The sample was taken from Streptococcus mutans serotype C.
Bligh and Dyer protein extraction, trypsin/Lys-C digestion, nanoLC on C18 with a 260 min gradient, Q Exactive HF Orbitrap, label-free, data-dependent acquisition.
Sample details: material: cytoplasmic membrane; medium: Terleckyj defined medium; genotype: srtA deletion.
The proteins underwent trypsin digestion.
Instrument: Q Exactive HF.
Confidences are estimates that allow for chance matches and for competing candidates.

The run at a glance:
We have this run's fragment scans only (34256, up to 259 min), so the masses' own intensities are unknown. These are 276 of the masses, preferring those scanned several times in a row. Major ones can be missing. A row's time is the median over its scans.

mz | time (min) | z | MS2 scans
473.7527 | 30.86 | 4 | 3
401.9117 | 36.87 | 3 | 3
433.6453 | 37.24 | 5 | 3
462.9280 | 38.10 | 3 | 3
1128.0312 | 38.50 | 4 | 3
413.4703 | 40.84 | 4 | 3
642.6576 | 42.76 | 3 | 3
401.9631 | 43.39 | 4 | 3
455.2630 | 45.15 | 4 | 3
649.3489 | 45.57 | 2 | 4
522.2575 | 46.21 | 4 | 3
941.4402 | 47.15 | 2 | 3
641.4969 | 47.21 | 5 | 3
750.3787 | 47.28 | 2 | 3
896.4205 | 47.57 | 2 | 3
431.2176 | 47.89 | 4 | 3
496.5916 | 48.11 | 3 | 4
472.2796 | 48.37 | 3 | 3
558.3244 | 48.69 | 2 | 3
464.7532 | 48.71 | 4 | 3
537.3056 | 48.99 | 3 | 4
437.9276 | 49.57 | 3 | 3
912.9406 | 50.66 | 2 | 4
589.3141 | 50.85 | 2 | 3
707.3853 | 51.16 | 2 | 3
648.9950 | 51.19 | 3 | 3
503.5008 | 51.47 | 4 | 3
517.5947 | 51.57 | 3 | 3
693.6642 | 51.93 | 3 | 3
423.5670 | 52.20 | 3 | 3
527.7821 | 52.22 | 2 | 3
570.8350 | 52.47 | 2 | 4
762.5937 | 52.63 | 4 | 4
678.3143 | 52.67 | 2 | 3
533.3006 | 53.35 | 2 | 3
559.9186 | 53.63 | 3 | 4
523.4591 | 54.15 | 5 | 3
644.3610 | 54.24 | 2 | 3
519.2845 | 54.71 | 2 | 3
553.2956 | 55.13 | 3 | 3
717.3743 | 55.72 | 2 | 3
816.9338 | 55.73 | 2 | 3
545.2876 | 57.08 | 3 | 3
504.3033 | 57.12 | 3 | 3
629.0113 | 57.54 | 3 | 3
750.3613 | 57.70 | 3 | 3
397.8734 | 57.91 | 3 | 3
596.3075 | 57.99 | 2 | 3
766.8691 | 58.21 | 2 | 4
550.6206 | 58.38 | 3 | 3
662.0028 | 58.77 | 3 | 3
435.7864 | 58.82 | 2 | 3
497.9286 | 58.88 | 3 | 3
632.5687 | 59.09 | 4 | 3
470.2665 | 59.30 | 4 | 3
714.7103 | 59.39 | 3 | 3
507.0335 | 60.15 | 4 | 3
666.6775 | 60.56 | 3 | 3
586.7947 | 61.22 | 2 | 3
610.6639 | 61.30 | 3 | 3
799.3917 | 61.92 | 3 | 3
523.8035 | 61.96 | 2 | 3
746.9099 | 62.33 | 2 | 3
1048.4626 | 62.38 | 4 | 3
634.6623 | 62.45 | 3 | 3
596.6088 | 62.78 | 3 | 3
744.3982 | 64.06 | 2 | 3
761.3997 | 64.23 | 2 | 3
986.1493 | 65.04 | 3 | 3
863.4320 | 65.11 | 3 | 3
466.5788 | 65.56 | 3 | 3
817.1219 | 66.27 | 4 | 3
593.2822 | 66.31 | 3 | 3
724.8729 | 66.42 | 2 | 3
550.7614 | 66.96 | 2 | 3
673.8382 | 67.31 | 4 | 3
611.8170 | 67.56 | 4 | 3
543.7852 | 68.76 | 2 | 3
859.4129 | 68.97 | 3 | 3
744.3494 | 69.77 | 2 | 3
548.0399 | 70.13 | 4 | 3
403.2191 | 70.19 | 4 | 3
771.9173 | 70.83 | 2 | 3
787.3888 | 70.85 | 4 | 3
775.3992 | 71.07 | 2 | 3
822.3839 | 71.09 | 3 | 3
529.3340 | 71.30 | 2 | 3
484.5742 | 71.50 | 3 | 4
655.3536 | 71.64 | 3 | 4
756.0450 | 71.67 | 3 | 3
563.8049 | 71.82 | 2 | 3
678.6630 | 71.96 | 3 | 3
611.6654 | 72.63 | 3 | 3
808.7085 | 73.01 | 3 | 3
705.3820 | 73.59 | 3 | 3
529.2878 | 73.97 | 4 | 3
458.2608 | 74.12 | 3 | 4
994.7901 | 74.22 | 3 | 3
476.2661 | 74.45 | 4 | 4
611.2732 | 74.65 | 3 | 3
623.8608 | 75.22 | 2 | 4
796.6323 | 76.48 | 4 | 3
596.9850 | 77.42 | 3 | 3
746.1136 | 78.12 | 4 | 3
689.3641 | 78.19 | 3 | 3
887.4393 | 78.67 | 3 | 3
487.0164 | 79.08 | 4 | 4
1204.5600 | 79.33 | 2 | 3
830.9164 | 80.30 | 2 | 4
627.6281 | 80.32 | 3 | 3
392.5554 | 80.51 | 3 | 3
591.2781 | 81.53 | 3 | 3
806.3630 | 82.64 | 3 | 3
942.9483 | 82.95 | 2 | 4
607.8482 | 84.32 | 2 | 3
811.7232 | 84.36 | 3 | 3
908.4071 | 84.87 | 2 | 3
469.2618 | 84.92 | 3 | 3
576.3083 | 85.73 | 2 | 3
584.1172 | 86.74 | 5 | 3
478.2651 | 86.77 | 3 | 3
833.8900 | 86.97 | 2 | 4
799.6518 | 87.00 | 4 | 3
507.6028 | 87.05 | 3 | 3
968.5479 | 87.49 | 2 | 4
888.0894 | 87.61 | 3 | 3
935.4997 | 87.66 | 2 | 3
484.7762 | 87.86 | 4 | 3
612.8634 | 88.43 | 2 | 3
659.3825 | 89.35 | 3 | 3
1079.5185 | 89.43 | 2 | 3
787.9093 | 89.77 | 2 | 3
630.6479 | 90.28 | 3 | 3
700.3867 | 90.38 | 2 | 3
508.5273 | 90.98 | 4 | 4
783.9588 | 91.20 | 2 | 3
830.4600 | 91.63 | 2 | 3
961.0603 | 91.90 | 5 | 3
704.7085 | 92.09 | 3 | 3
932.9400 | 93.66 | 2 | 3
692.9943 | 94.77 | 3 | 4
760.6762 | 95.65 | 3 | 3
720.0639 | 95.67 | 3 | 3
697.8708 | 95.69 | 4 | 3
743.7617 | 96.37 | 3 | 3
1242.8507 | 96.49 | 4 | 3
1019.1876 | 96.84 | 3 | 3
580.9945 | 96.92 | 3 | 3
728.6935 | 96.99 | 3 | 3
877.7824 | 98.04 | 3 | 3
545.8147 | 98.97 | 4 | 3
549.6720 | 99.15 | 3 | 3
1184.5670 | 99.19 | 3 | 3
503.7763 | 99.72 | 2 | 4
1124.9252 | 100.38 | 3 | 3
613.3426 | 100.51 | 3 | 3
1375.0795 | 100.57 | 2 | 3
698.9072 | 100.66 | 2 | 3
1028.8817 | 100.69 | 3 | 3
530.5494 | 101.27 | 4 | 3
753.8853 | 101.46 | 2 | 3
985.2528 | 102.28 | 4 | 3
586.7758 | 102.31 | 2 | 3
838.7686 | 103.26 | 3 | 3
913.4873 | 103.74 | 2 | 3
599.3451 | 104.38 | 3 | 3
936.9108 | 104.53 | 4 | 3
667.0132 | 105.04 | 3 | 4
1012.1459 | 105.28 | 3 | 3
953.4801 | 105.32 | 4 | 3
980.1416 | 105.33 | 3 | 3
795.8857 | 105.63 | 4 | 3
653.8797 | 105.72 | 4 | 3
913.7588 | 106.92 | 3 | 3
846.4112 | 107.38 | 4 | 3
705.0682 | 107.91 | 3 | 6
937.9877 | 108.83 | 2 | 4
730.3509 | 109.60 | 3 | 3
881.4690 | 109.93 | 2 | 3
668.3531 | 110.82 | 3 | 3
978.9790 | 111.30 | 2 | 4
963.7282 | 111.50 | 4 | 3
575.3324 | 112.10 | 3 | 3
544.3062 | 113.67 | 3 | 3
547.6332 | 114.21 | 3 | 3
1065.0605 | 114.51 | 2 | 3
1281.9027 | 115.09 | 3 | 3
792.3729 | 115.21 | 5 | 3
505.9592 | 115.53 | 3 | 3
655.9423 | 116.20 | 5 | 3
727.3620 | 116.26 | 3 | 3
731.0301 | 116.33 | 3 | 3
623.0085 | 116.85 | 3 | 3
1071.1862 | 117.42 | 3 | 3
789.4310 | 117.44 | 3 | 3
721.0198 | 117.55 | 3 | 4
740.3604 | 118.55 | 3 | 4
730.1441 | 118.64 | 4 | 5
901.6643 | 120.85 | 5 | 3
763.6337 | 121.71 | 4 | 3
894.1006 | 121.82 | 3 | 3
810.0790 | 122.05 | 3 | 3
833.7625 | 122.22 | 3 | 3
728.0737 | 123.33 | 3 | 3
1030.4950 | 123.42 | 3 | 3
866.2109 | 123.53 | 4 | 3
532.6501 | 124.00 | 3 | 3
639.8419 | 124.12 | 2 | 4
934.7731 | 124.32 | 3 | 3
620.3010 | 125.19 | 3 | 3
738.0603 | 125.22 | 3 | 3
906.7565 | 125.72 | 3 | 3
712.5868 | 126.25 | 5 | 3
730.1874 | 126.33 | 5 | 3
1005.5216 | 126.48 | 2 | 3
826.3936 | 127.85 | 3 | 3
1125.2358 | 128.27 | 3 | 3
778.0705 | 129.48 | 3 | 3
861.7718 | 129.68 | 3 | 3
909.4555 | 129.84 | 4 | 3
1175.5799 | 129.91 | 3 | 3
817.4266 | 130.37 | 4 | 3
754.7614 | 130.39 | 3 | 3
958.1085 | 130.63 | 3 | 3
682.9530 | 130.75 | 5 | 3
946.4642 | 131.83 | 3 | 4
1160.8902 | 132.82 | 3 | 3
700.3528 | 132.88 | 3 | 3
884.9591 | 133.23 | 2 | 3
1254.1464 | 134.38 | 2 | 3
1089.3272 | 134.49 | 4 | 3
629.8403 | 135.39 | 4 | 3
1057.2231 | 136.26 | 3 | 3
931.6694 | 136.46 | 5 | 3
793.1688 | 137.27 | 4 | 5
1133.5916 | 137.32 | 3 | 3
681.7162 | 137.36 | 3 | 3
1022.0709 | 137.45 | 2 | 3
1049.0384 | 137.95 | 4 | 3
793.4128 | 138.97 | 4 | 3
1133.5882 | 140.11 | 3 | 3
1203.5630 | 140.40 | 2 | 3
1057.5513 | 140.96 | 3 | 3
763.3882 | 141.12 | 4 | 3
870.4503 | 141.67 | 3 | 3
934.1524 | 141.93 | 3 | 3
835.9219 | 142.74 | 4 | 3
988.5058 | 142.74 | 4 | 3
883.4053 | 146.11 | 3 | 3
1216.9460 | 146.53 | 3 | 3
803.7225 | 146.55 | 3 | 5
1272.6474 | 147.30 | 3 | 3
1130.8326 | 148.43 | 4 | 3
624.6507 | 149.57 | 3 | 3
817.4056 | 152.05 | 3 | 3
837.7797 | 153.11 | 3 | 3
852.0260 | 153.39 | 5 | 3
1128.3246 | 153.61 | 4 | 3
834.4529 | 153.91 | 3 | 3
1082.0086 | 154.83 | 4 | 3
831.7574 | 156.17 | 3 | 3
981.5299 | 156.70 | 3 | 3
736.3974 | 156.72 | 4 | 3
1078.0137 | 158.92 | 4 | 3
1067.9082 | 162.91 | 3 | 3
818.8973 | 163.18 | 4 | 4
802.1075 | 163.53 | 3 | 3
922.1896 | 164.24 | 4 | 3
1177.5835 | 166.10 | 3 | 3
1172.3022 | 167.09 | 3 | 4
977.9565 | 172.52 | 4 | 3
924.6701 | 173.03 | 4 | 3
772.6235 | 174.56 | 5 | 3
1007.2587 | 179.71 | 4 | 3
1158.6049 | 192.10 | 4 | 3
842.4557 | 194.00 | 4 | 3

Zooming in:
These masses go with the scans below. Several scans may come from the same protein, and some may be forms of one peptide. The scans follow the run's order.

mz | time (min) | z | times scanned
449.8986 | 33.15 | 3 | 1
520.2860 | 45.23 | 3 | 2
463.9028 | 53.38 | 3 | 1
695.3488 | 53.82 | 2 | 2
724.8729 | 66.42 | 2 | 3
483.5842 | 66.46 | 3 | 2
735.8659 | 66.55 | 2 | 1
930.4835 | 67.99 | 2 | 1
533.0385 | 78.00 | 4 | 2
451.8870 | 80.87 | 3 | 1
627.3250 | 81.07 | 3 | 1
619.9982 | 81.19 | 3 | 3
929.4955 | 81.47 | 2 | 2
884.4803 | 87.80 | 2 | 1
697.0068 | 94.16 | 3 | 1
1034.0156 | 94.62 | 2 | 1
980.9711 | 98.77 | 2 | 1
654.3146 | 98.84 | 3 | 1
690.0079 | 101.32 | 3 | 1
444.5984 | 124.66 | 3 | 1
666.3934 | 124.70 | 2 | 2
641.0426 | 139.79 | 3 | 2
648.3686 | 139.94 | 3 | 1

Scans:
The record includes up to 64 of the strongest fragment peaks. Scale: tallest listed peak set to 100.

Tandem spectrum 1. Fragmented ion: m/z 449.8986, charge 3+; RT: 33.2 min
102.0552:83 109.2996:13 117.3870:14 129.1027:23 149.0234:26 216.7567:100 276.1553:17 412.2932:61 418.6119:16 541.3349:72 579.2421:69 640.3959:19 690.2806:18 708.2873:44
Fragment matches:
- y2+ +EK, 276.1553
- y5+ +GDM, 579.2421
- y6+ +E, 708.2873
- b4+, 412.2932
- b5+ +E, 541.3349
- b6+ +V, 640.3959
- y1-H2O+, 129.1027
- y6-H2O+, 690.2806
- imm E, 102.0552
Call: KALVEVEGDMEK
Match probability: 90%
Not ruled out: none in contention
Source protein: a variant or close relative of Elongation factor Ts (tsf, Q8DS12)

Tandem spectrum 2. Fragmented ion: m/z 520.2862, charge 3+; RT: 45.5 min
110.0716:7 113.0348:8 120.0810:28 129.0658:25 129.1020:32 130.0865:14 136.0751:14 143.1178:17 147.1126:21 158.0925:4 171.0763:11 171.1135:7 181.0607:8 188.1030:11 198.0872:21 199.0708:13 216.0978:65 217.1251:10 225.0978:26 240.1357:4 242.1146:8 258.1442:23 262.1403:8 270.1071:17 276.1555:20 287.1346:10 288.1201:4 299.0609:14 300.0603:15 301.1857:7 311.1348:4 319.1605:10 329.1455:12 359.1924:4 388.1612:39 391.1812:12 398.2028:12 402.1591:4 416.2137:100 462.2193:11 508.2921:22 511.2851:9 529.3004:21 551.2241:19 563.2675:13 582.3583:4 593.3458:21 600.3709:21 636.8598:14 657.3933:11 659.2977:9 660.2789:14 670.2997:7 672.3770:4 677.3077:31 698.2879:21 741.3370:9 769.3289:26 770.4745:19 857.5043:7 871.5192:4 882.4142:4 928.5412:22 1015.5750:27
Fragment matches:
- y1+ +K, 147.1126
- y2+ +D, 262.1403
- y3+ +G, 319.1605
- y4+ +P, 416.2137
- y5+ +I, 529.3004
- y6+ +K, 657.3933
- y7+ +L, 770.4745
- y8+ +T, 871.5192
- y9+ +G, 928.5412
- y10+ +S, 1015.5750
- y10++, 508.2921
- y12++ +GL, 593.3458
- y13++ +S, 636.8598
- y14++ +A, 672.3770
- b2+ +TN, 216.0978
- b3+ +A, 287.1346
- y1-H2O+, 129.1020
- y1-NH3+, 130.0865
- y4-H2O+, 398.2028
- y5-H2O+, 511.2851
- b2-H2O+, 198.0872
- b2-NH3+, 199.0708
- b3-NH3+, 270.1071
- a2+, 188.1030
- int. GL-CO, 143.1178
- int. GL, 171.1135
- int. SGL-H2O, 240.1357
- int. SGL, 258.1442
- int. LSGT, 359.1924
Call: TNASGLSGTLKIPGDK
Match probability: 99%
Not ruled out: none in contention
Source protein: 3-phosphoshikimate 1-carboxyvinyltransferase (aroA, Q8DUV8)
Apparently also in the isolation window: SHYYFAINTADEK (3+, m/z 520.24): b2+ 225.0978, y2+ 276.1555, b3+ 388.1612, y3+ 391.1812, y4+ 462.2193, b4+ 551.2241, y5+ 563.2675, y6+ 677.3077, b5+ 698.2879, b6+ 769.3289, b7+ 882.4142

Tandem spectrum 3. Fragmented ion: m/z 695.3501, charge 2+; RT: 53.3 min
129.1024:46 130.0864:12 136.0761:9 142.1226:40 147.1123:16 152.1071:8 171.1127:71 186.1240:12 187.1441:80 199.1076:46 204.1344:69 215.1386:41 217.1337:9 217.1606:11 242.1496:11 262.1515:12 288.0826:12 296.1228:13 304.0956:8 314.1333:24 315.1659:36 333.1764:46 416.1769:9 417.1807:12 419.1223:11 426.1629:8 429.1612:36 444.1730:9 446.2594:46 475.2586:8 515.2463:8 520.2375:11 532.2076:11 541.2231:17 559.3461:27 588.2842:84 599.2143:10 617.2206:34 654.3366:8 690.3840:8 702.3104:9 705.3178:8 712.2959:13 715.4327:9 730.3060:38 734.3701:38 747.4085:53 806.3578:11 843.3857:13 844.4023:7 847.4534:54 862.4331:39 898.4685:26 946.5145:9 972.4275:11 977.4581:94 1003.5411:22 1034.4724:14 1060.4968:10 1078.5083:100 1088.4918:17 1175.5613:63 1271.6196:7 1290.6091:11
Fragment matches:
- y1+ +K, 147.1123
- y2+ +G, 204.1344
- y3+ +E, 333.1764
- y4+ +I, 446.2594
- y5+ +I, 559.3461
- y6+ +M, 690.3840
- y7+ +G, 747.4085
- y8+ +D, 862.4331
- y9+ +D, 977.4581
- y10+ +T, 1078.5083
- y11+ +P, 1175.5613
- y11++, 588.2842
- b2+ +IT, 215.1386
- y1-H2O+, 129.1024
- y1-NH3+, 130.0864
- y2-H2O+, 186.1240
- y3-H2O+, 315.1659
- y10-H2O+, 1060.4968
- a2+, 187.1441
- int. TP, 199.1076
- int. DDG, 288.0826
- int. PTD-H2O, 296.1228
- int. DGM, 304.0956
- int. PTD, 314.1333
- int. DGMI, 417.1807
- int. DDGM, 419.1223
- int. PTDD, 429.1612
- int. PTDDGM, 617.2206
Call: ITPTDDGMIIEGK
Match probability: 99%
Not ruled out: none in contention
Source protein: 3-phosphoshikimate 1-carboxyvinyltransferase (aroA, Q8DUV8)
Apparently also in the isolation window: VAALDLTDDAATGR (2+, m/z 694.85): b2+ 171.1127, b3+ 242.1496, y5+ 475.2586, y7+ 705.3178, y8+ 806.3578, y10+ 1034.4724

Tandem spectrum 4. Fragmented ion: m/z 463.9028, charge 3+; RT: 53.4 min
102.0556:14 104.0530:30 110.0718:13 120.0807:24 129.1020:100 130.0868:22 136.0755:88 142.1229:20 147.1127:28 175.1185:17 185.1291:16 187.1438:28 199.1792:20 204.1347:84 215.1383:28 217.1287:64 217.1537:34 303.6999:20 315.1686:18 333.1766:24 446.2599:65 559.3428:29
Same neutral mass as scan 3, in a different charge state and at about the same time. The peaks in common include scan 3's b2+, y1+, y2+, y3+, y4+ and y5+.
Fragment matches:
- y1+ +K, 147.1127
- y2+ +G, 204.1347
- y3+ +E, 333.1766
- y4+ +I, 446.2599
- y5+ +I, 559.3428
- b2+ +IT, 215.1383
- y1-H2O+, 129.1020
- y1-NH3+, 130.0868
- y3-H2O+, 315.1686
- a2+, 187.1438
- imm E, 102.0556
- imm M, 104.0530
Call: ITPTDDGMIIEGK
Match probability: 99%
Not ruled out: none in contention
Source protein: 3-phosphoshikimate 1-carboxyvinyltransferase (aroA, Q8DUV8)

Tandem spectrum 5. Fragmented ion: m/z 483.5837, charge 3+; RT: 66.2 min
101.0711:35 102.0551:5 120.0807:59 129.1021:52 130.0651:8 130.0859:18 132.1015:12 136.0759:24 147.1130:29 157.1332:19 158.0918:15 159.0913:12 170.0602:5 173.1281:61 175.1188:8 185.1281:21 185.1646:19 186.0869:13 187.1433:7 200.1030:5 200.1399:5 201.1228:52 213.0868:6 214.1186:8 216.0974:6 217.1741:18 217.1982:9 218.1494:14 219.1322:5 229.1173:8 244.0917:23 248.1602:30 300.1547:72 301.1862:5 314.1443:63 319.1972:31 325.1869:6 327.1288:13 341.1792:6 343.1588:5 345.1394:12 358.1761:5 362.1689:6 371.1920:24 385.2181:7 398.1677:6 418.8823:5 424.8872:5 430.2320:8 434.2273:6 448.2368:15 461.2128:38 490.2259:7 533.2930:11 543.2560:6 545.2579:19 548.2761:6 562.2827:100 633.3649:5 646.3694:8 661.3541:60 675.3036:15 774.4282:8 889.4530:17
Fragment matches:
- y1+ +K, 147.1130
- y2+ +A, 218.1494
- y3+ +T, 319.1972
- y4+ +E, 448.2368
- y5+ +N, 562.2827
- y6+ +V, 661.3541
- y7+ +L, 774.4282
- y8+ +D, 889.4530
- b2+ +NA, 186.0869
- b3+ +Q, 314.1443
- b4+ +F, 461.2128
- b6+ +VD, 675.3036
- y1-H2O+, 129.1021
- y1-NH3+, 130.0859
- y2-H2O+, 200.1399
- y2-NH3+, 201.1228
- y3-H2O+, 301.1862
- y4-H2O+, 430.2320
- y5-NH3+, 545.2579
- b5-NH3+, 543.2560
- a2+, 158.0918
- int. AQ, 200.1030
- int. VN, 214.1186
- int. NE-CO, 216.0974
- int. DL, 229.1173
- int. NE, 244.0917
- int. NET-H2O, 327.1288
- int. VNE, 343.1588
- int. NET, 345.1394
- int. FVD, 362.1689
- int. QFVD, 490.2259
- imm Q, 101.0711
- imm E, 102.0551
- imm F, 120.0807
Call: NAQFVDLVNETAK
Match probability: 99%
Not ruled out: none in contention
Source protein: Elongation factor Ts (tsf, Q8DS12)

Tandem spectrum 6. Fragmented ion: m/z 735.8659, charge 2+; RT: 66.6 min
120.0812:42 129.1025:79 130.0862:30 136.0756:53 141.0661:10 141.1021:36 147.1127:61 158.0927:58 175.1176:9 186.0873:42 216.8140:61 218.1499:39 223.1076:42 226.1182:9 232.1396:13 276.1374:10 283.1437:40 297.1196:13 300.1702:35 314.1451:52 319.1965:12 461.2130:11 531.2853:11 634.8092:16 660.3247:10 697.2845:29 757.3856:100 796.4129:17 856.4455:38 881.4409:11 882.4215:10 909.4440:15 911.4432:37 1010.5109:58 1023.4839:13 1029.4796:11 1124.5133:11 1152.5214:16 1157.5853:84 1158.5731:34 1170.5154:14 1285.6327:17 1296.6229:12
Compared with scan 5, this peptide measures about 21.99 Da heavier. Recurring here: that scan's b2+, b3+, b4+, y1+, y2+ and y3+. Moved by the same mass: scan 5's b6+ to 697.2845, y8+ to 911.4432.
Fragment matches:
- y1+ +K, 147.1127
- y2+ +A, 218.1499
- y3+ +T, 319.1965
- y8+, 911.4432
- y9+ +V, 1010.5109
- y10+ +F, 1157.5853
- y11+ +Q, 1285.6327
- b2+ +NA, 186.0873
- b3+ +Q, 314.1451
- b4+ +F, 461.2130
- b6+ +VD(na), 697.2845
- b8+ +LV, 909.4440
- b9+ +N, 1023.4839
- b10+ +E, 1152.5214
- y1-H2O+, 129.1025
- y1-NH3+, 130.0862
- y11-NH3++, 634.8092
- b3-NH3+, 297.1196
- a2+, 158.0927
- imm F, 120.0812
Call: NAQFVDLVNETAK with a sodium ion in place of a proton (+21.982 Da); the site is not settled
Match probability: 90%
Not ruled out: none in contention
Source protein: Elongation factor Ts (tsf, Q8DS12)

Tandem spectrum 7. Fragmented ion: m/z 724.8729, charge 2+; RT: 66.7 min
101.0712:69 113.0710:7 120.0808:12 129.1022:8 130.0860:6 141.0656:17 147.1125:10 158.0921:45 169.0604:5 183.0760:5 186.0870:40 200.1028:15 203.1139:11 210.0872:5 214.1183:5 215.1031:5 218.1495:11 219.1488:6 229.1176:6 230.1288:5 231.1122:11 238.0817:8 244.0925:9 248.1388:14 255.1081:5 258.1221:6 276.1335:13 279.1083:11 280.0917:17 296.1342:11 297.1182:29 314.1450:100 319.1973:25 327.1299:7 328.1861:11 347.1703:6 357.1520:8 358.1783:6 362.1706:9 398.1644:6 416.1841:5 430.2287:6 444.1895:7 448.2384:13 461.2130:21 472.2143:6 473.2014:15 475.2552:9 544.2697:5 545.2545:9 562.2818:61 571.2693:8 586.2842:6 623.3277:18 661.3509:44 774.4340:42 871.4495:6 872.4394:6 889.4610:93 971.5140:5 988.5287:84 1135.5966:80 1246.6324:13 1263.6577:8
Same neutral mass as scan 5, in a different charge state and at about the same time. Recurring here: scan 5's y1+, y2+, y3+, y4+, y5+, y6+, y7+ and y8+.
Fragment matches:
- y1+ +K, 147.1125
- y2+ +A, 218.1495
- y3+ +T, 319.1973
- y4+ +E, 448.2384
- y5+ +N, 562.2818
- y6+ +V, 661.3509
- y7+ +L, 774.4340
- y8+ +D, 889.4610
- y9+ +V, 988.5287
- y10+ +F, 1135.5966
- y11+ +Q, 1263.6577
- b2+ +NA, 186.0870
- b3+ +Q, 314.1450
- b4+ +F, 461.2130
- y1-H2O+, 129.1022
- y1-NH3+, 130.0860
- y4-H2O+, 430.2287
- y5-H2O+, 544.2697
- y5-NH3+, 545.2545
- y8-H2O+, 871.4495
- y8-NH3+, 872.4394
- y11-NH3+, 1246.6324
- y11-H2O++, 623.3277
- b2-NH3+, 169.0604
- b3-H2O+, 296.1342
- b3-NH3+, 297.1182
- b4-NH3+, 444.1895
- a2+, 158.0921
- int. AQ, 200.1028
- int. VN, 214.1183
- int. VD, 215.1031
- int. DL, 229.1176
- int. NE, 244.0925
- int. QF-CO, 248.1388
- int. QF, 276.1335
- int. VDL, 328.1861
- int. AQF, 347.1703
- int. FVD, 362.1706
- int. FVDL, 475.2552
- imm Q, 101.0712
- imm F, 120.0808
Call: NAQFVDLVNETAK
Match probability: 99%
Not ruled out: none in contention
Source protein: Elongation factor Ts (tsf, Q8DS12)

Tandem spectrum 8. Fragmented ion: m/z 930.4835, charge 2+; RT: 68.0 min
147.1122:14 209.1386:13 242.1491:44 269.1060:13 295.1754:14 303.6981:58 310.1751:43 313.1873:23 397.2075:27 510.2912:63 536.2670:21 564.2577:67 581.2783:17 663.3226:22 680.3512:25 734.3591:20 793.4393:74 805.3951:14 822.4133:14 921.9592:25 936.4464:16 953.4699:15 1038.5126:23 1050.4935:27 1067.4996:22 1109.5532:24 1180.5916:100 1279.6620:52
Fragment matches:
- y1+ +K, 147.1122
- y2+ +Y, 310.1751
- y3+ +S, 397.2075
- y4+ +L, 510.2912
- y7+ +PSV, 793.4393
- y9+ +MN, 1038.5126
- y10+ +A, 1109.5532
- y11+ +A, 1180.5916
- y12+ +V, 1279.6620
- b2+ +QL, 242.1491
- b3+ +A, 313.1873
- b5+ +MH, 581.2783
- b6+ +V, 680.3512
- b8+ +AA, 822.4133
- b9+ +M, 953.4699
- b10+ +N, 1067.4996
- b3-H2O+, 295.1754
- b5-NH3+, 564.2577
- b6-NH3+, 663.3226
- b7-NH3+, 734.3591
- b8-NH3+, 805.3951
- b9-NH3+, 936.4464
- b10-NH3+, 1050.4935
- p-NH3++, 921.9592
- int. MH, 269.1060
Call: QLAMHVAAMNPSVLSYK
Match probability: 99%
Not ruled out: none in contention
Source protein: Elongation factor Ts (tsf, Q8DS12)

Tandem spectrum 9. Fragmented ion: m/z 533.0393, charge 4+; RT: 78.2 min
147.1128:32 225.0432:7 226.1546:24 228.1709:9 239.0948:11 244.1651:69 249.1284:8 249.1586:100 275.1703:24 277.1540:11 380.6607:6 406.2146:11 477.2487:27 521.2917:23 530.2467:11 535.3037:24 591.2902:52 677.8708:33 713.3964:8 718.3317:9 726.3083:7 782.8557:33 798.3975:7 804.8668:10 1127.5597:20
Fragment matches:
- y1+ +K, 147.1128
- y3+ +GA, 275.1703
- y4+ +M, 406.2146
- y5+ +A, 477.2487
- y6+ +N, 591.2902
- b2+ +VK, 228.1709
- b9++, 535.3037
- b12++ +VAD, 677.8708
Call: VKETDRIQVVADALNAMGAK
Match probability: 90%
Not ruled out: none in contention
Source protein: 3-phosphoshikimate 1-carboxyvinyltransferase (aroA, Q8DUV8)

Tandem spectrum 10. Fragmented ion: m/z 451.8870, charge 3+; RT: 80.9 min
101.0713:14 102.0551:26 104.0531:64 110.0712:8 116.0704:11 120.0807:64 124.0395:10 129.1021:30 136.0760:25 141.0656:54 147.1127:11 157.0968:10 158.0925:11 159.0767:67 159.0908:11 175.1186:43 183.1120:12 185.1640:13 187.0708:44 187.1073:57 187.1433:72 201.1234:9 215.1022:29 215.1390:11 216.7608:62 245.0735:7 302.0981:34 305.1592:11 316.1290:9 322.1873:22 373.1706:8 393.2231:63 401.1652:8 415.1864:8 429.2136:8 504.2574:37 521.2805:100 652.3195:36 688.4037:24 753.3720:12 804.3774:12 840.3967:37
Fragment matches:
- y1+ +R, 175.1186
- y2+ +F, 322.1873
- y3+ +A, 393.2231
- y4+ +Q, 521.2805
- y5+ +M, 652.3195
- y6+ +T, 753.3720
- y7+ +S, 840.3967
- b2+ +GE, 187.0708
- b3+ +D, 302.0981
- b4+ +V, 401.1652
- y1-NH3+, 158.0925
- y2-NH3+, 305.1592
- y4-NH3+, 504.2574
- a2+, 159.0767
- a4+, 373.1706
- int. LS-H2O, 183.1120
- int. DV-CO, 187.1073
- int. LS, 201.1234
- int. DV, 215.1022
- imm Q, 101.0713
- imm E, 102.0551
- imm M, 104.0531
- imm F, 120.0807
Call: GEDVLSTMQAFR
Match probability: 99%
Not ruled out: none in contention
Source protein: 3-phosphoshikimate 1-carboxyvinyltransferase (aroA, Q8DUV8)

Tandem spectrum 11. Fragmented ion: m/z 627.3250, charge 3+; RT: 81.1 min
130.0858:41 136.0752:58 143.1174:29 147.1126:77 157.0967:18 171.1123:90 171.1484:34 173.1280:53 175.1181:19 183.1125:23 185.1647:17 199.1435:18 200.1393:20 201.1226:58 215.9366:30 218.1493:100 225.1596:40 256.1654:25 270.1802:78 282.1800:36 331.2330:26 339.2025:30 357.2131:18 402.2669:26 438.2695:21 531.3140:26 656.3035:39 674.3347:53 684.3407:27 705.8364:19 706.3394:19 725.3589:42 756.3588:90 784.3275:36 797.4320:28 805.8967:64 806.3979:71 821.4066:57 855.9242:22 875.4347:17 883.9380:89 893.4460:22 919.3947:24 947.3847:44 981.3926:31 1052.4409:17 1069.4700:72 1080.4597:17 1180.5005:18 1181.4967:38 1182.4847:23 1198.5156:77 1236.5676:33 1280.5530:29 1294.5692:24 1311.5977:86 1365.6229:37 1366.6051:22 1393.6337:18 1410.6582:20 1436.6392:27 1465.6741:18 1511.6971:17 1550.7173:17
Fragment matches:
- y1+ +K, 147.1126
- y2+ +A, 218.1493
- y3+ +L, 331.2330
- y4+ +A, 402.2669
- y5+ +E, 531.3140
- y10+, 1069.4700
- y11+ +E, 1198.5156
- y12+ +L, 1311.5977
- y12++, 656.3035
- y13+ +V, 1410.6582
- y13++, 705.8364
- y14++ +T, 756.3588
- y15++ +V, 805.8967
- y17++ +GV, 883.9380
- b2+ +IG, 171.1123
- b3+ +V, 270.1802
- y1-NH3+, 130.0858
- y2-H2O+, 200.1393
- y2-NH3+, 201.1226
- y10-NH3+, 1052.4409
- y11-H2O+, 1180.5005
- y11-NH3+, 1181.4967
- y12-NH3+, 1294.5692
- y13-NH3+, 1393.6337
- y17-NH3++, 875.4347
- a2+, 143.1174
- int. GV, 157.0967
- int. VV-CO, 171.1484
- int. VV, 199.1435
- int. GVV, 256.1654
- int. GVVT, 357.2131
- y13++ isotope, 706.3394
- y15++ isotope, 806.3979
Call: IGVVTVLEGENTDEALAK and a sodium ion in place of a proton (+21.982 Da), position not fixed by the fragments
Match probability: 90%
Not ruled out: none in contention
Source protein: a variant or close relative of Elongation factor Ts (tsf, Q8DS12)

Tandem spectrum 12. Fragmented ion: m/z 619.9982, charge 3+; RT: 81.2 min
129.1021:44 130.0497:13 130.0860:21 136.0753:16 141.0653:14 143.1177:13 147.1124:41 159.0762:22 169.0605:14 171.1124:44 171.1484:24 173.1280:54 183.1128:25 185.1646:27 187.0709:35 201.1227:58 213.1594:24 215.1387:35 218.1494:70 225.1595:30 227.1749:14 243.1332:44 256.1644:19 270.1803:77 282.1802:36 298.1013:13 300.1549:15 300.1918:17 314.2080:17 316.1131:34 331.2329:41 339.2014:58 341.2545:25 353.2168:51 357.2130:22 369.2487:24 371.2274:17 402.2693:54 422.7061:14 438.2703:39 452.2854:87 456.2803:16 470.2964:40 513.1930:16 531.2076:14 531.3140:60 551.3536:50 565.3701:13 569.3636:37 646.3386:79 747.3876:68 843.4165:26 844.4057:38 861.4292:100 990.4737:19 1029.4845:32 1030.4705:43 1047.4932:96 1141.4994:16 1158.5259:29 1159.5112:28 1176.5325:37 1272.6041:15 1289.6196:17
Relative to scan 11, this peptide measures about 21.98 Da lighter. Recurring here: scan 11's b2+, b3+, y1+, y2+, y3+, y4+ and y5+. Moved by the same mass: scan 11's y10+ to 1047.4932, y11+ to 1176.5325, y12+ to 1289.6196.
Fragment matches:
- y1+ +K, 147.1124
- y2+ +A, 218.1494
- y3+ +L, 331.2329
- y4+ +A, 402.2693
- y5+ +E, 531.3140
- y6+ +D, 646.3386
- y7+ +T, 747.3876
- y8+ +N, 861.4292
- y9+ +E, 990.4737
- y10+ +G, 1047.4932
- y11+ +E, 1176.5325
- y12+ +L, 1289.6196
- b2+ +IG, 171.1124
- b3+ +V, 270.1803
- b4+ +V, 369.2487
- b5+ +T, 470.2964
- b6+ +V, 569.3636
- y1-H2O+, 129.1021
- y1-NH3+, 130.0860
- y2-NH3+, 201.1227
- y3-NH3+, 314.2080
- y8-H2O+, 843.4165
- y8-NH3+, 844.4057
- y8-NH3++, 422.7061
- y10-H2O+, 1029.4845
- y10-NH3+, 1030.4705
- y11-H2O+, 1158.5259
- y11-NH3+, 1159.5112
- b5-H2O+, 452.2854
- b6-H2O+, 551.3536
- a2+, 143.1177
- a4+, 341.2545
- int. EG-CO, 159.0762
- int. EG-H2O, 169.0605
- int. VL-CO, 185.1646
- int. EG, 187.0709
- int. VL, 213.1594
- int. LE-CO, 215.1387
- int. LE, 243.1332
- int. GVV, 256.1644
- int. VVT-H2O, 282.1802
- int. EGE-H2O, 298.1013
- int. LEG, 300.1549
- int. VVT, 300.1918
- int. EGE, 316.1131
- int. GVVT, 357.2130
Call: IGVVTVLEGENTDEALAK
Match probability: 99%
Not ruled out: none in contention
Source protein: a variant or close relative of Elongation factor Ts (tsf, Q8DS12)

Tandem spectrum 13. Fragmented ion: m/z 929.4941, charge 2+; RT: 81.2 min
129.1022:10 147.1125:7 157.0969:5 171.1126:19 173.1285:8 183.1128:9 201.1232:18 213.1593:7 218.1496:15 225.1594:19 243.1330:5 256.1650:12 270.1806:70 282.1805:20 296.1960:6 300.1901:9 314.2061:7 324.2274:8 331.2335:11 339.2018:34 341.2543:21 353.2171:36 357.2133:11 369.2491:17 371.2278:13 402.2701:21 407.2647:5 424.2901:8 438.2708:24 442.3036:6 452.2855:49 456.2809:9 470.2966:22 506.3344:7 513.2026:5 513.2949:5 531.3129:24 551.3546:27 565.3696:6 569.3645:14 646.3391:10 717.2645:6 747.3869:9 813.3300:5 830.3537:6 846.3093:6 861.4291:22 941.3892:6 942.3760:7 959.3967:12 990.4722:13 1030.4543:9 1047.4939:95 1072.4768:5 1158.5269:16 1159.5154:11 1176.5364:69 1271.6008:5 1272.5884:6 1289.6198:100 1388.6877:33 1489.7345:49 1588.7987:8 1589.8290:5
The same neutral mass as scan 12, in a different charge state and at about the same time. Shared peaks include scan 12's y5+, y6+, y7+, y8+, y9+, y10+, y11+ and y12+.
Fragment matches:
- y1+ +K, 147.1125
- y2+ +A, 218.1496
- y3+ +L, 331.2335
- y4+ +A, 402.2701
- y5+ +E, 531.3129
- y6+ +D, 646.3391
- y7+ +T, 747.3869
- y8+ +N, 861.4291
- y9+ +E, 990.4722
- y10+ +G, 1047.4939
- y11+ +E, 1176.5364
- y12+ +L, 1289.6198
- y13+ +V, 1388.6877
- y14+ +T, 1489.7345
- y15+ +V, 1588.7987
- b2+ +IG, 171.1126
- b3+ +V, 270.1806
- b4+ +V, 369.2491
- b5+ +T, 470.2966
- b6+ +V, 569.3645
- y1-H2O+, 129.1022
- y2-NH3+, 201.1232
- y3-NH3+, 314.2061
- y11-H2O+, 1158.5269
- y11-NH3+, 1159.5154
- y12-H2O+, 1271.6008
- y12-NH3+, 1272.5884
- b5-H2O+, 452.2855
- b6-H2O+, 551.3546
- a4+, 341.2543
- a5+, 442.3036
- int. GV, 157.0969
- int. VL, 213.1593
- int. LE, 243.1330
- int. GVV, 256.1650
- int. VVT-H2O, 282.1805
- int. VVT, 300.1901
- int. GVVT, 357.2133
Call: IGVVTVLEGENTDEALAK
Match probability: 99%
Not ruled out: none in contention
Source protein: a variant or close relative of Elongation factor Ts (tsf, Q8DS12)

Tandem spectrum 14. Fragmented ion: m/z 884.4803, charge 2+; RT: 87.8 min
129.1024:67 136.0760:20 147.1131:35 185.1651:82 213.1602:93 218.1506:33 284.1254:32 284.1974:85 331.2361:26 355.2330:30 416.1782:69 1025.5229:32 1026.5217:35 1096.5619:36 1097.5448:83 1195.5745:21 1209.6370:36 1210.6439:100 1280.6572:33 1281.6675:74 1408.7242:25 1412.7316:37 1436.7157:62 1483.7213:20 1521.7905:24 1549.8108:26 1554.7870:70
Fragment matches:
- y1+ +K, 147.1131
- y3+ +AL, 331.2361
- b2+ +VI, 213.1602
- b3+ +A, 284.1974
- y1-H2O+, 129.1024
- y12-NH3+, 1281.6675
- a2+, 185.1651
Call: VIAEGKPANN(deam)EEALALK
Match probability: 25%
Not ruled out: VIAEGKPAN(deam)NEEALALK, 20%; VIAEGKPANNEEALALK at M+1, 10%
Source protein: Elongation factor Ts (tsf, Q8DS12), if the peptide is right

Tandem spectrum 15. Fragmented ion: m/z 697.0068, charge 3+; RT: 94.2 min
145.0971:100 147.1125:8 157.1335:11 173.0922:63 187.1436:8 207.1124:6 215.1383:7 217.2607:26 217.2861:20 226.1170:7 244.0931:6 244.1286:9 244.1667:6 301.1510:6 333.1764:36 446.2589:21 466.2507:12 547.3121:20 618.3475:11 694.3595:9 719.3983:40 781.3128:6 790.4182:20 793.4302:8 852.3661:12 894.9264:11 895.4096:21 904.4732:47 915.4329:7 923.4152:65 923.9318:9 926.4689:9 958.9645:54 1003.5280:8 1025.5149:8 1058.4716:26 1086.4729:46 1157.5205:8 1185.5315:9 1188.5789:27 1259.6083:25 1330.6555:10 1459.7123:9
Fragment matches:
- y1+ +K, 147.1125
- y3+ +GE, 333.1764
- y4+ +I, 446.2589
- y5+ +T, 547.3121
- y6+ +A, 618.3475
- y7+ +T, 719.3983
- y8+ +A, 790.4182
- y9+ +N, 904.4732
- y10+ +V, 1003.5280
- y14+, 1459.7123
- y17++ +DTL, 894.9264
- y19++ +AG, 958.9645
- b2+ +TA, 173.0922
- b3+ +A, 244.1286
- b4+ +G, 301.1510
- b9+, 852.3661
- b10+ +A, 923.4152
- b11+ +Y, 1086.4729
- b12+ +V, 1185.5315
- b3-H2O+, 226.1170
- a2+, 145.0971
- a10+, 895.4096
- a11+, 1058.4716
- int. TL-CO, 187.1436
- int. TL, 215.1383
- int. AGD, 244.0931
Call: TAAGDTLEAAYVNATATIGEK + a sodium ion in place of a proton (+21.982 Da) (site open)
Match probability: 90%
Not ruled out: none in contention
Source protein: Elongation factor Ts (tsf, Q8DS12)

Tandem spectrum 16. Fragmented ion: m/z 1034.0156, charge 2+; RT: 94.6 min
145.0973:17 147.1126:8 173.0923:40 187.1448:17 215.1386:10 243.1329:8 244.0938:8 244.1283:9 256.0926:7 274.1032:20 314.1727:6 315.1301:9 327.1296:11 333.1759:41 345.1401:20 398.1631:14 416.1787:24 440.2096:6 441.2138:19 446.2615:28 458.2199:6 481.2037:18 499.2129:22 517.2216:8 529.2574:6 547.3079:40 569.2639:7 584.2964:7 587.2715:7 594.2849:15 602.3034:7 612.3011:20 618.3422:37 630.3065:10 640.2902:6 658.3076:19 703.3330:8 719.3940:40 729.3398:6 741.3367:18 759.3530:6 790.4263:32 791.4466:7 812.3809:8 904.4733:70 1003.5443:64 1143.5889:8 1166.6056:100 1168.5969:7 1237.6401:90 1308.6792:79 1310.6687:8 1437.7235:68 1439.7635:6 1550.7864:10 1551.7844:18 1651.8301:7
Against scan 15, the neutral mass is about 21.98 Da lighter. The peaks in common include scan 15's y3+, y4+, y5+, y6+, y7+, y8+, y9+ and y10+. Moved by the same mass: scan 15's y14+ to 1437.7235.
Fragment matches:
- y1+ +K, 147.1126
- y3+ +GE, 333.1759
- y4+ +I, 446.2615
- y5+ +T, 547.3079
- y6+ +A, 618.3422
- y7+ +T, 719.3940
- y8+ +A, 790.4263
- y9+ +N, 904.4733
- y10+ +V, 1003.5443
- y11+ +Y, 1166.6056
- y12+ +A, 1237.6401
- y13+ +A, 1308.6792
- y14+ +E, 1437.7235
- y15+ +L, 1550.7864
- y16+ +T, 1651.8301
- b2+ +TA, 173.0923
- b3+ +A, 244.1283
- b5+ +GD, 416.1787
- b6+ +T, 517.2216
- b7+ +L, 630.3065
- b8+ +E, 759.3530
- b5-H2O+, 398.1631
- b6-H2O+, 499.2129
- b7-H2O+, 612.3011
- b8-H2O+, 741.3367
- b9-H2O+, 812.3809
- a2+, 145.0973
- int. TL-CO, 187.1448
- int. TL, 215.1386
- int. LE, 243.1329
- int. AGD, 244.0938
- int. GDT-H2O, 256.0926
- int. GDT, 274.1032
- int. LEA, 314.1727
- int. AAGD, 315.1301
- int. AGDT, 345.1401
- y15+ isotope, 1551.7844
Call: TAAGDTLEAAYVNATATIGEK
Match probability: 99%
Not ruled out: none in contention
Source protein: Elongation factor Ts (tsf, Q8DS12)

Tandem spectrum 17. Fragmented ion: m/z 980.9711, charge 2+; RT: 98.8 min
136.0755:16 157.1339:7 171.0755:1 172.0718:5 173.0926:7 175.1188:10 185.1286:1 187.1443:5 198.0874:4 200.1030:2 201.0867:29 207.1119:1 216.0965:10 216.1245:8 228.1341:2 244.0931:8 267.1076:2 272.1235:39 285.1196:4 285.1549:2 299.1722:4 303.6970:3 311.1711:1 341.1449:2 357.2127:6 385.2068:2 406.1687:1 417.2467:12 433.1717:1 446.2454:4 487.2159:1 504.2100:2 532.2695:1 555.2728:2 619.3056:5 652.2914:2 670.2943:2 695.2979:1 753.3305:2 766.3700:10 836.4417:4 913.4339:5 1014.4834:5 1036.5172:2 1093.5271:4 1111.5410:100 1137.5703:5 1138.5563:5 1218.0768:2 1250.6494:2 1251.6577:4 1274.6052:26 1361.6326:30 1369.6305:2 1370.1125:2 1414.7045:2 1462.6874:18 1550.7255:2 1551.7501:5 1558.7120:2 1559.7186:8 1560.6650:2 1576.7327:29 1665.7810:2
Fragment matches:
- y1+ +R, 175.1188
- y3+ +LE, 417.2467
- y4+ +D, 532.2695
- y5+ +S, 619.3056
- y6+ +F, 766.3700
- y7+ +F, 913.4339
- y8+ +T, 1014.4834
- y9+ +P, 1111.5410
- y10+ +Y, 1274.6052
- y11+ +S, 1361.6326
- y12+ +T, 1462.6874
- y13+ +N, 1576.7327
- b2+ +AE, 201.0867
- b3+ +A, 272.1235
- b4+ +I, 385.2068
- y9-H2O+, 1093.5271
- y13-H2O+, 1558.7120
- y13-NH3+, 1559.7186
- b7-NH3+, 670.2943
- a2+, 173.0926
- a4+, 357.2127
- int. AI-CO, 157.1339
- int. AI, 185.1286
- int. NT-H2O, 198.0874
- int. NT, 216.0965
- int. IN, 228.1341
- int. AIN, 299.1722
- int. PTFFSD, 695.2979
- imm Y, 136.0755
Call: AEAINTSYPTFFSDLER
Match probability: 99%
Not ruled out: none in contention
Source protein: 3-phosphoshikimate 1-carboxyvinyltransferase (aroA, Q8DUV8)

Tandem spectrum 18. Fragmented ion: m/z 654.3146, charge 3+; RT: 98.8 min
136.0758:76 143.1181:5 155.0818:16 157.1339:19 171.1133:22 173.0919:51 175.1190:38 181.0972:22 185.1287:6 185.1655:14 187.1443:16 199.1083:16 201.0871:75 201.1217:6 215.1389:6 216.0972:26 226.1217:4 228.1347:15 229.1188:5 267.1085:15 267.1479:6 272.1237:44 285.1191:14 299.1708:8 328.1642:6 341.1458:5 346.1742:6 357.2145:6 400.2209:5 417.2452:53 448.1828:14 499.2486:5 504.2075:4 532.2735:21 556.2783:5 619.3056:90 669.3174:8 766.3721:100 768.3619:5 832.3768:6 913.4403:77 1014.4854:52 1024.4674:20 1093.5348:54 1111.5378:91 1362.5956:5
The same neutral mass as scan 17, in a different charge state and at about the same time. Shared peaks include scan 17's y1+, y3+, y4+, y5+, y6+, y7+, y8+ and y9+.
Fragment matches:
- y1+ +R, 175.1190
- y3+ +LE, 417.2452
- y4+ +D, 532.2735
- y5+ +S, 619.3056
- y6+ +F, 766.3721
- y7+ +F, 913.4403
- y8+ +T, 1014.4854
- y9+ +P, 1111.5378
- y9++, 556.2783
- b2+ +AE, 201.0871
- b3+ +A, 272.1237
- b5+ +IN, 499.2486
- y3-NH3+, 400.2209
- y9-H2O+, 1093.5348
- b7-H2O+, 669.3174
- b8-H2O+, 832.3768
- a2+, 173.0919
- int. AI-CO, 157.1339
- int. PT-CO, 171.1133
- int. PT-H2O, 181.0972
- int. AI, 185.1287
- int. PT, 199.1083
- int. DL-CO, 201.1217
- int. NT, 216.0972
- int. IN, 228.1347
- int. DL, 229.1188
- int. AIN, 299.1708
- int. PTF-H2O, 328.1642
- int. PTF, 346.1742
- imm Y, 136.0758
Call: AEAINTSYPTFFSDLER
Match probability: 99%
Not ruled out: none in contention
Source protein: 3-phosphoshikimate 1-carboxyvinyltransferase (aroA, Q8DUV8)

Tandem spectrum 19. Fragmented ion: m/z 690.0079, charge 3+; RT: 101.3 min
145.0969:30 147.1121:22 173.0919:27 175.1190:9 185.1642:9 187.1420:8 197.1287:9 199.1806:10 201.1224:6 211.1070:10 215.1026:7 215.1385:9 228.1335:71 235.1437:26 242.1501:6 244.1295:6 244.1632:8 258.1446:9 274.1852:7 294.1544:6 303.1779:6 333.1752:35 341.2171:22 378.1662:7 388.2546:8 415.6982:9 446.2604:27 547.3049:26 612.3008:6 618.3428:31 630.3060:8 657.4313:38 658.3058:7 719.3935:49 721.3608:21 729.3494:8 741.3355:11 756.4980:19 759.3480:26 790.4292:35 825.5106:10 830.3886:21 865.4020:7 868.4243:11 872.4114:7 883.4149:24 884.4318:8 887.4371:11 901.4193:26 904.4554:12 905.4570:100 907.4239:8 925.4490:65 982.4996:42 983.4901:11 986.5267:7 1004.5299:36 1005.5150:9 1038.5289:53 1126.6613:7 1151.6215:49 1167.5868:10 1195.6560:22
Relative to scan 16, this peptide measures about 0.99 Da heavier. Recurring here: scan 16's b8+, y1+, y3+, y4+, y5+, y6+, y7+ and y8+. Moved by the same mass: that scan's y9+ to 905.4570, y10+ to 1004.5299, y11+ to 1167.5868.
Fragment matches:
- y1+ +K, 147.1121
- y3+ +GE, 333.1752
- y4+ +I, 446.2604
- y5+ +T, 547.3049
- y6+ +A, 618.3428
- y7+ +T, 719.3935
- y8+ +A, 790.4292
- y9+ +N(deam), 905.4570
- y10+ +V, 1004.5299
- y11+ +Y, 1167.5868
- y17++, 884.4318
- b2+ +TA, 173.0919
- b3+ +A, 244.1295
- b7+, 630.3060
- b8+ +E, 759.3480
- b9+ +A, 830.3886
- b10+ +A, 901.4193
- y2-H2O+, 258.1446
- y9-H2O+, 887.4371
- y10-H2O+, 986.5267
- b7-H2O+, 612.3008
- b8-H2O+, 741.3355
- b10-H2O+, 883.4149
- a2+, 145.0969
- int. TL-CO, 187.1420
- int. TL-H2O, 197.1287
- int. VN(deam), 215.1026
- int. TL, 215.1385
- int. YVN(deam), 378.1662
Call: TAAGDTLEAAYVN(deam)ATATIGEK
Match probability: 99%
Not ruled out: none in contention
Source protein: Elongation factor Ts (tsf, Q8DS12)

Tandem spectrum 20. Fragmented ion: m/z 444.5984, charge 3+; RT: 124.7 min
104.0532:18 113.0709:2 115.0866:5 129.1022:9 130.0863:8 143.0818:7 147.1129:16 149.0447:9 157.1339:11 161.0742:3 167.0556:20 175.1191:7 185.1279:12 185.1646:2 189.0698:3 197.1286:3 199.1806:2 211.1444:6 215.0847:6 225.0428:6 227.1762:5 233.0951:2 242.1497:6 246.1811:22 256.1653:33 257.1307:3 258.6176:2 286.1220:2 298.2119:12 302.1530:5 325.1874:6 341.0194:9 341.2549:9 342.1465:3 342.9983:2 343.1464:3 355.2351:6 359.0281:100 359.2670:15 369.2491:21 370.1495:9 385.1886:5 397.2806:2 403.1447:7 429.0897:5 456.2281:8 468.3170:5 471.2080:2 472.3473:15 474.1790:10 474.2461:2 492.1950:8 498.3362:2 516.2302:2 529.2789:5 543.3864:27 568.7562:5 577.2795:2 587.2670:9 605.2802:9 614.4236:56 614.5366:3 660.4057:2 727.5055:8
Fragment matches:
- y1+ +K, 147.1129
- y2+ +V, 246.1811
- y3+ +L, 359.2670
- y4+ +L, 472.3473
- y5+ +A, 543.3864
- y6+ +A, 614.4236
- y7+ +I, 727.5055
- b3+ +IGM, 302.1530
- b6+ +MTA, 605.2802
- y1-H2O+, 129.1022
- y1-NH3+, 130.0863
- y3-H2O+, 341.2549
- b5-H2O+, 516.2302
- b6-H2O+, 587.2670
- a6+, 577.2795
- int. AIA, 256.1653
- int. ALL, 298.2119
- int. IAAL, 369.2491
- int. ALLV, 397.2806
- imm M, 104.0532
Call: IGMMTAIAALLVK
Match probability: 99%
Not ruled out: none in contention
Source protein: 3-phosphoshikimate 1-carboxyvinyltransferase (aroA, Q8DUV8)

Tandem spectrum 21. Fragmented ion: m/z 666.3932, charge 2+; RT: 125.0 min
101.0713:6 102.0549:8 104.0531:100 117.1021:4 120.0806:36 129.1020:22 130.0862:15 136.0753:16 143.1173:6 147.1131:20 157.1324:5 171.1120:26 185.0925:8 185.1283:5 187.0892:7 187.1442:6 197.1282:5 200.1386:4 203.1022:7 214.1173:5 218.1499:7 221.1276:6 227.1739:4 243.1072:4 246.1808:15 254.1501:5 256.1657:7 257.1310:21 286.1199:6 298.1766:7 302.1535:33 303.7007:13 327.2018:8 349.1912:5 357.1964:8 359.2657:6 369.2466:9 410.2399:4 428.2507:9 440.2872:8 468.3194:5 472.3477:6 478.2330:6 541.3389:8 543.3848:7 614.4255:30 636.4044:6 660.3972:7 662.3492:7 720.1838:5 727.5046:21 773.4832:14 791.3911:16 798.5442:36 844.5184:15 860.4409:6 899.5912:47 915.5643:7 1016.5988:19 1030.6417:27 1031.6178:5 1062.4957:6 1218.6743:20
The same neutral mass as scan 20, at another charge and at about the same time. The peaks in common include that scan's b3+, y1+, y2+, y3+, y4+, y5+, y6+ and y7+.
Fragment matches:
- y1+ +K, 147.1131
- y2+ +V, 246.1808
- y3+ +L, 359.2657
- y4+ +L, 472.3477
- y5+ +A, 543.3848
- y6+ +A, 614.4255
- y7+ +I, 727.5046
- y8+ +A, 798.5442
- y9+ +T, 899.5912
- y10+ +M, 1030.6417
- y12+ +GM, 1218.6743
- b2+ +IG, 171.1120
- b3+ +M, 302.1535
- b9+, 860.4409
- y1-H2O+, 129.1020
- y1-NH3+, 130.0862
- a2+, 143.1173
- int. AI-CO, 157.1324
- int. AI, 185.1283
- int. LL, 227.1739
- int. AIA, 256.1657
- int. AIAA, 327.2018
- int. IAAL, 369.2466
- imm M, 104.0531
Call: IGMMTAIAALLVK
Match probability: 99%
Not ruled out: none in contention
Source protein: 3-phosphoshikimate 1-carboxyvinyltransferase (aroA, Q8DUV8)
Apparently also in the isolation window: VNQIGTLTETFEAIEMAK (3+, m/z 665.67): b2+ 214.1173, y2+ 218.1499, y3+ 349.1912, y4+ 478.2330, y6+ 662.3492, y7+ 791.3911

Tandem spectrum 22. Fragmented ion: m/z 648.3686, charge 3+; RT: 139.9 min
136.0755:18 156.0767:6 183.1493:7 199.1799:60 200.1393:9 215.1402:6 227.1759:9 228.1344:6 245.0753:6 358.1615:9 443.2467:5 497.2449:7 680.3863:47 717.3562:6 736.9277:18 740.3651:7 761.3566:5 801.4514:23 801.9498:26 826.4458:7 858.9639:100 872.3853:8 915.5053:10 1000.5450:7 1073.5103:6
Fragment matches: no assignments
Call: no confident match

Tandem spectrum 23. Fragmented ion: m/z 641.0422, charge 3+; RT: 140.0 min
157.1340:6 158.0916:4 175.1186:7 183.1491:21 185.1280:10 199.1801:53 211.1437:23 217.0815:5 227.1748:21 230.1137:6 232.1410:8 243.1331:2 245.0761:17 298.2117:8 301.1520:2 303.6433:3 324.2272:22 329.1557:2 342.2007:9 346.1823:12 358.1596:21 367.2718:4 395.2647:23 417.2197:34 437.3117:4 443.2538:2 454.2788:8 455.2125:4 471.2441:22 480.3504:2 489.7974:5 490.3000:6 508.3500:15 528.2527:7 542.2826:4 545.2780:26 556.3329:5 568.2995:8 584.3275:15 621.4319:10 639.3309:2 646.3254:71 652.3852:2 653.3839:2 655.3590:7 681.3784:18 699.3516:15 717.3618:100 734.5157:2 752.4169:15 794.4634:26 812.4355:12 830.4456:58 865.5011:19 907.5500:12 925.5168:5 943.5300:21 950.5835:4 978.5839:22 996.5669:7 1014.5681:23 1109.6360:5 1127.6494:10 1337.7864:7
Fragment matches:
- y1+ +R, 175.1186
- y2+ +G, 232.1410
- y3+ +N, 346.1823
- y4+ +A, 417.2197
- y5+ +Q, 545.2780
- y6+ +T, 646.3254
- y7+ +A, 717.3618
- y8+ +L, 830.4456
- y9+ +L, 943.5300
- y10+ +A, 1014.5681
- y11+ +I, 1127.6494
- y13+ +PI, 1337.7864
- b2+ +LI, 227.1748
- b3+ +D, 342.2007
- b4+ +E, 471.2441
- b5+ +L, 584.3275
- b6+ +P, 681.3784
- b7+ +I, 794.4634
- b8+ +I, 907.5500
- b9+ +A, 978.5839
- y1-NH3+, 158.0916
- y3-NH3+, 329.1557
- y5-NH3+, 528.2527
- y7-H2O+, 699.3516
- y8-H2O+, 812.4355
- y9-H2O+, 925.5168
- y11-H2O+, 1109.6360
- a2+, 199.1801
- a5+, 556.3329
- a6+, 653.3839
- a9+, 950.5835
- int. IA-CO, 157.1340
- int. LP-CO, 183.1491
- int. IA, 185.1280
- int. LP, 211.1437
- int. DE-CO, 217.0815
- int. TQ, 230.1137
- int. EL, 243.1331
- int. DE, 245.0761
- int. IIA, 298.2117
- int. ATQ, 301.1520
- int. LPI, 324.2272
- int. IDE, 358.1596
- int. PIIA, 395.2647
- int. LPII, 437.3117
- int. DELP, 455.2125
- int. PIIAL, 508.3500
- int. PIIALL, 621.4319
Call: LIDELPIIALLATQANGR
Match probability: 99%
Not ruled out: none in contention
Source protein: 3-phosphoshikimate 1-carboxyvinyltransferase (aroA, Q8DUV8)

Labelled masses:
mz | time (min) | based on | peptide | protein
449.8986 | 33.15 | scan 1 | KALVEVEGDMEK | a variant or close relative of tsf
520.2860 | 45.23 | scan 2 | TNASGLSGTLKIPGDK | aroA
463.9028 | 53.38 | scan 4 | ITPTDDGMIIEGK | aroA
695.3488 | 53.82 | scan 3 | ITPTDDGMIIEGK | aroA
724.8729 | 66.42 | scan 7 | NAQFVDLVNETAK | tsf
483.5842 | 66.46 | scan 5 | NAQFVDLVNETAK | tsf
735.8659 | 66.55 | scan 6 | NAQFVDLVNETAK with a sodium ion in place of a proton (+21.982 Da) (unlocalised) | tsf
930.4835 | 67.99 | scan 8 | QLAMHVAAMNPSVLSYK | tsf
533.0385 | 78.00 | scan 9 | VKETDRIQVVADALNAMGAK | aroA
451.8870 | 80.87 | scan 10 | GEDVLSTMQAFR | aroA
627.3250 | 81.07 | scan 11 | IGVVTVLEGENTDEALAK with a sodium ion in place of a proton (+21.982 Da); the site is not settled | a variant or close relative of tsf
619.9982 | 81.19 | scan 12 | IGVVTVLEGENTDEALAK | a variant or close relative of tsf
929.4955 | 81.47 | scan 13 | IGVVTVLEGENTDEALAK | a variant or close relative of tsf
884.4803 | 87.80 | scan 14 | VIAEGKPANN(deam)EEALALK (only a guess) | tsf, if the peptide is right
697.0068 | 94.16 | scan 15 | TAAGDTLEAAYVNATATIGEK plus a sodium ion in place of a proton (+21.982 Da), site not determined | tsf
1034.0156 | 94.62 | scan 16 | TAAGDTLEAAYVNATATIGEK | tsf
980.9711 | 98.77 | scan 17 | AEAINTSYPTFFSDLER | aroA
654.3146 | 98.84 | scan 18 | AEAINTSYPTFFSDLER | aroA
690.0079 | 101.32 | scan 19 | TAAGDTLEAAYVN(deam)ATATIGEK | tsf
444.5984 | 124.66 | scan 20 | IGMMTAIAALLVK | aroA
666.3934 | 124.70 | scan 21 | IGMMTAIAALLVK | aroA
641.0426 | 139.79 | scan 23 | LIDELPIIALLATQANGR | aroA
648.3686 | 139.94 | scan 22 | unlabelled | -

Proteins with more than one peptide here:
- Scans 1, 5, 6, 7, 8, 11, 12, 13, 15, 16 and 19: 5 peptides of Elongation factor Ts (tsf, Q8DS12) or of its close relatives. Scan 14 may belong here too.
- Scans 2, 3, 4, 9, 10, 17, 18, 20, 21 and 23: 7 peptides of 3-phosphoshikimate 1-carboxyvinyltransferase (aroA, Q8DUV8). These scans cover residues 5-20, 45-56, 310-327, 338-370, 386-398 and 407-423 of its 427 residues.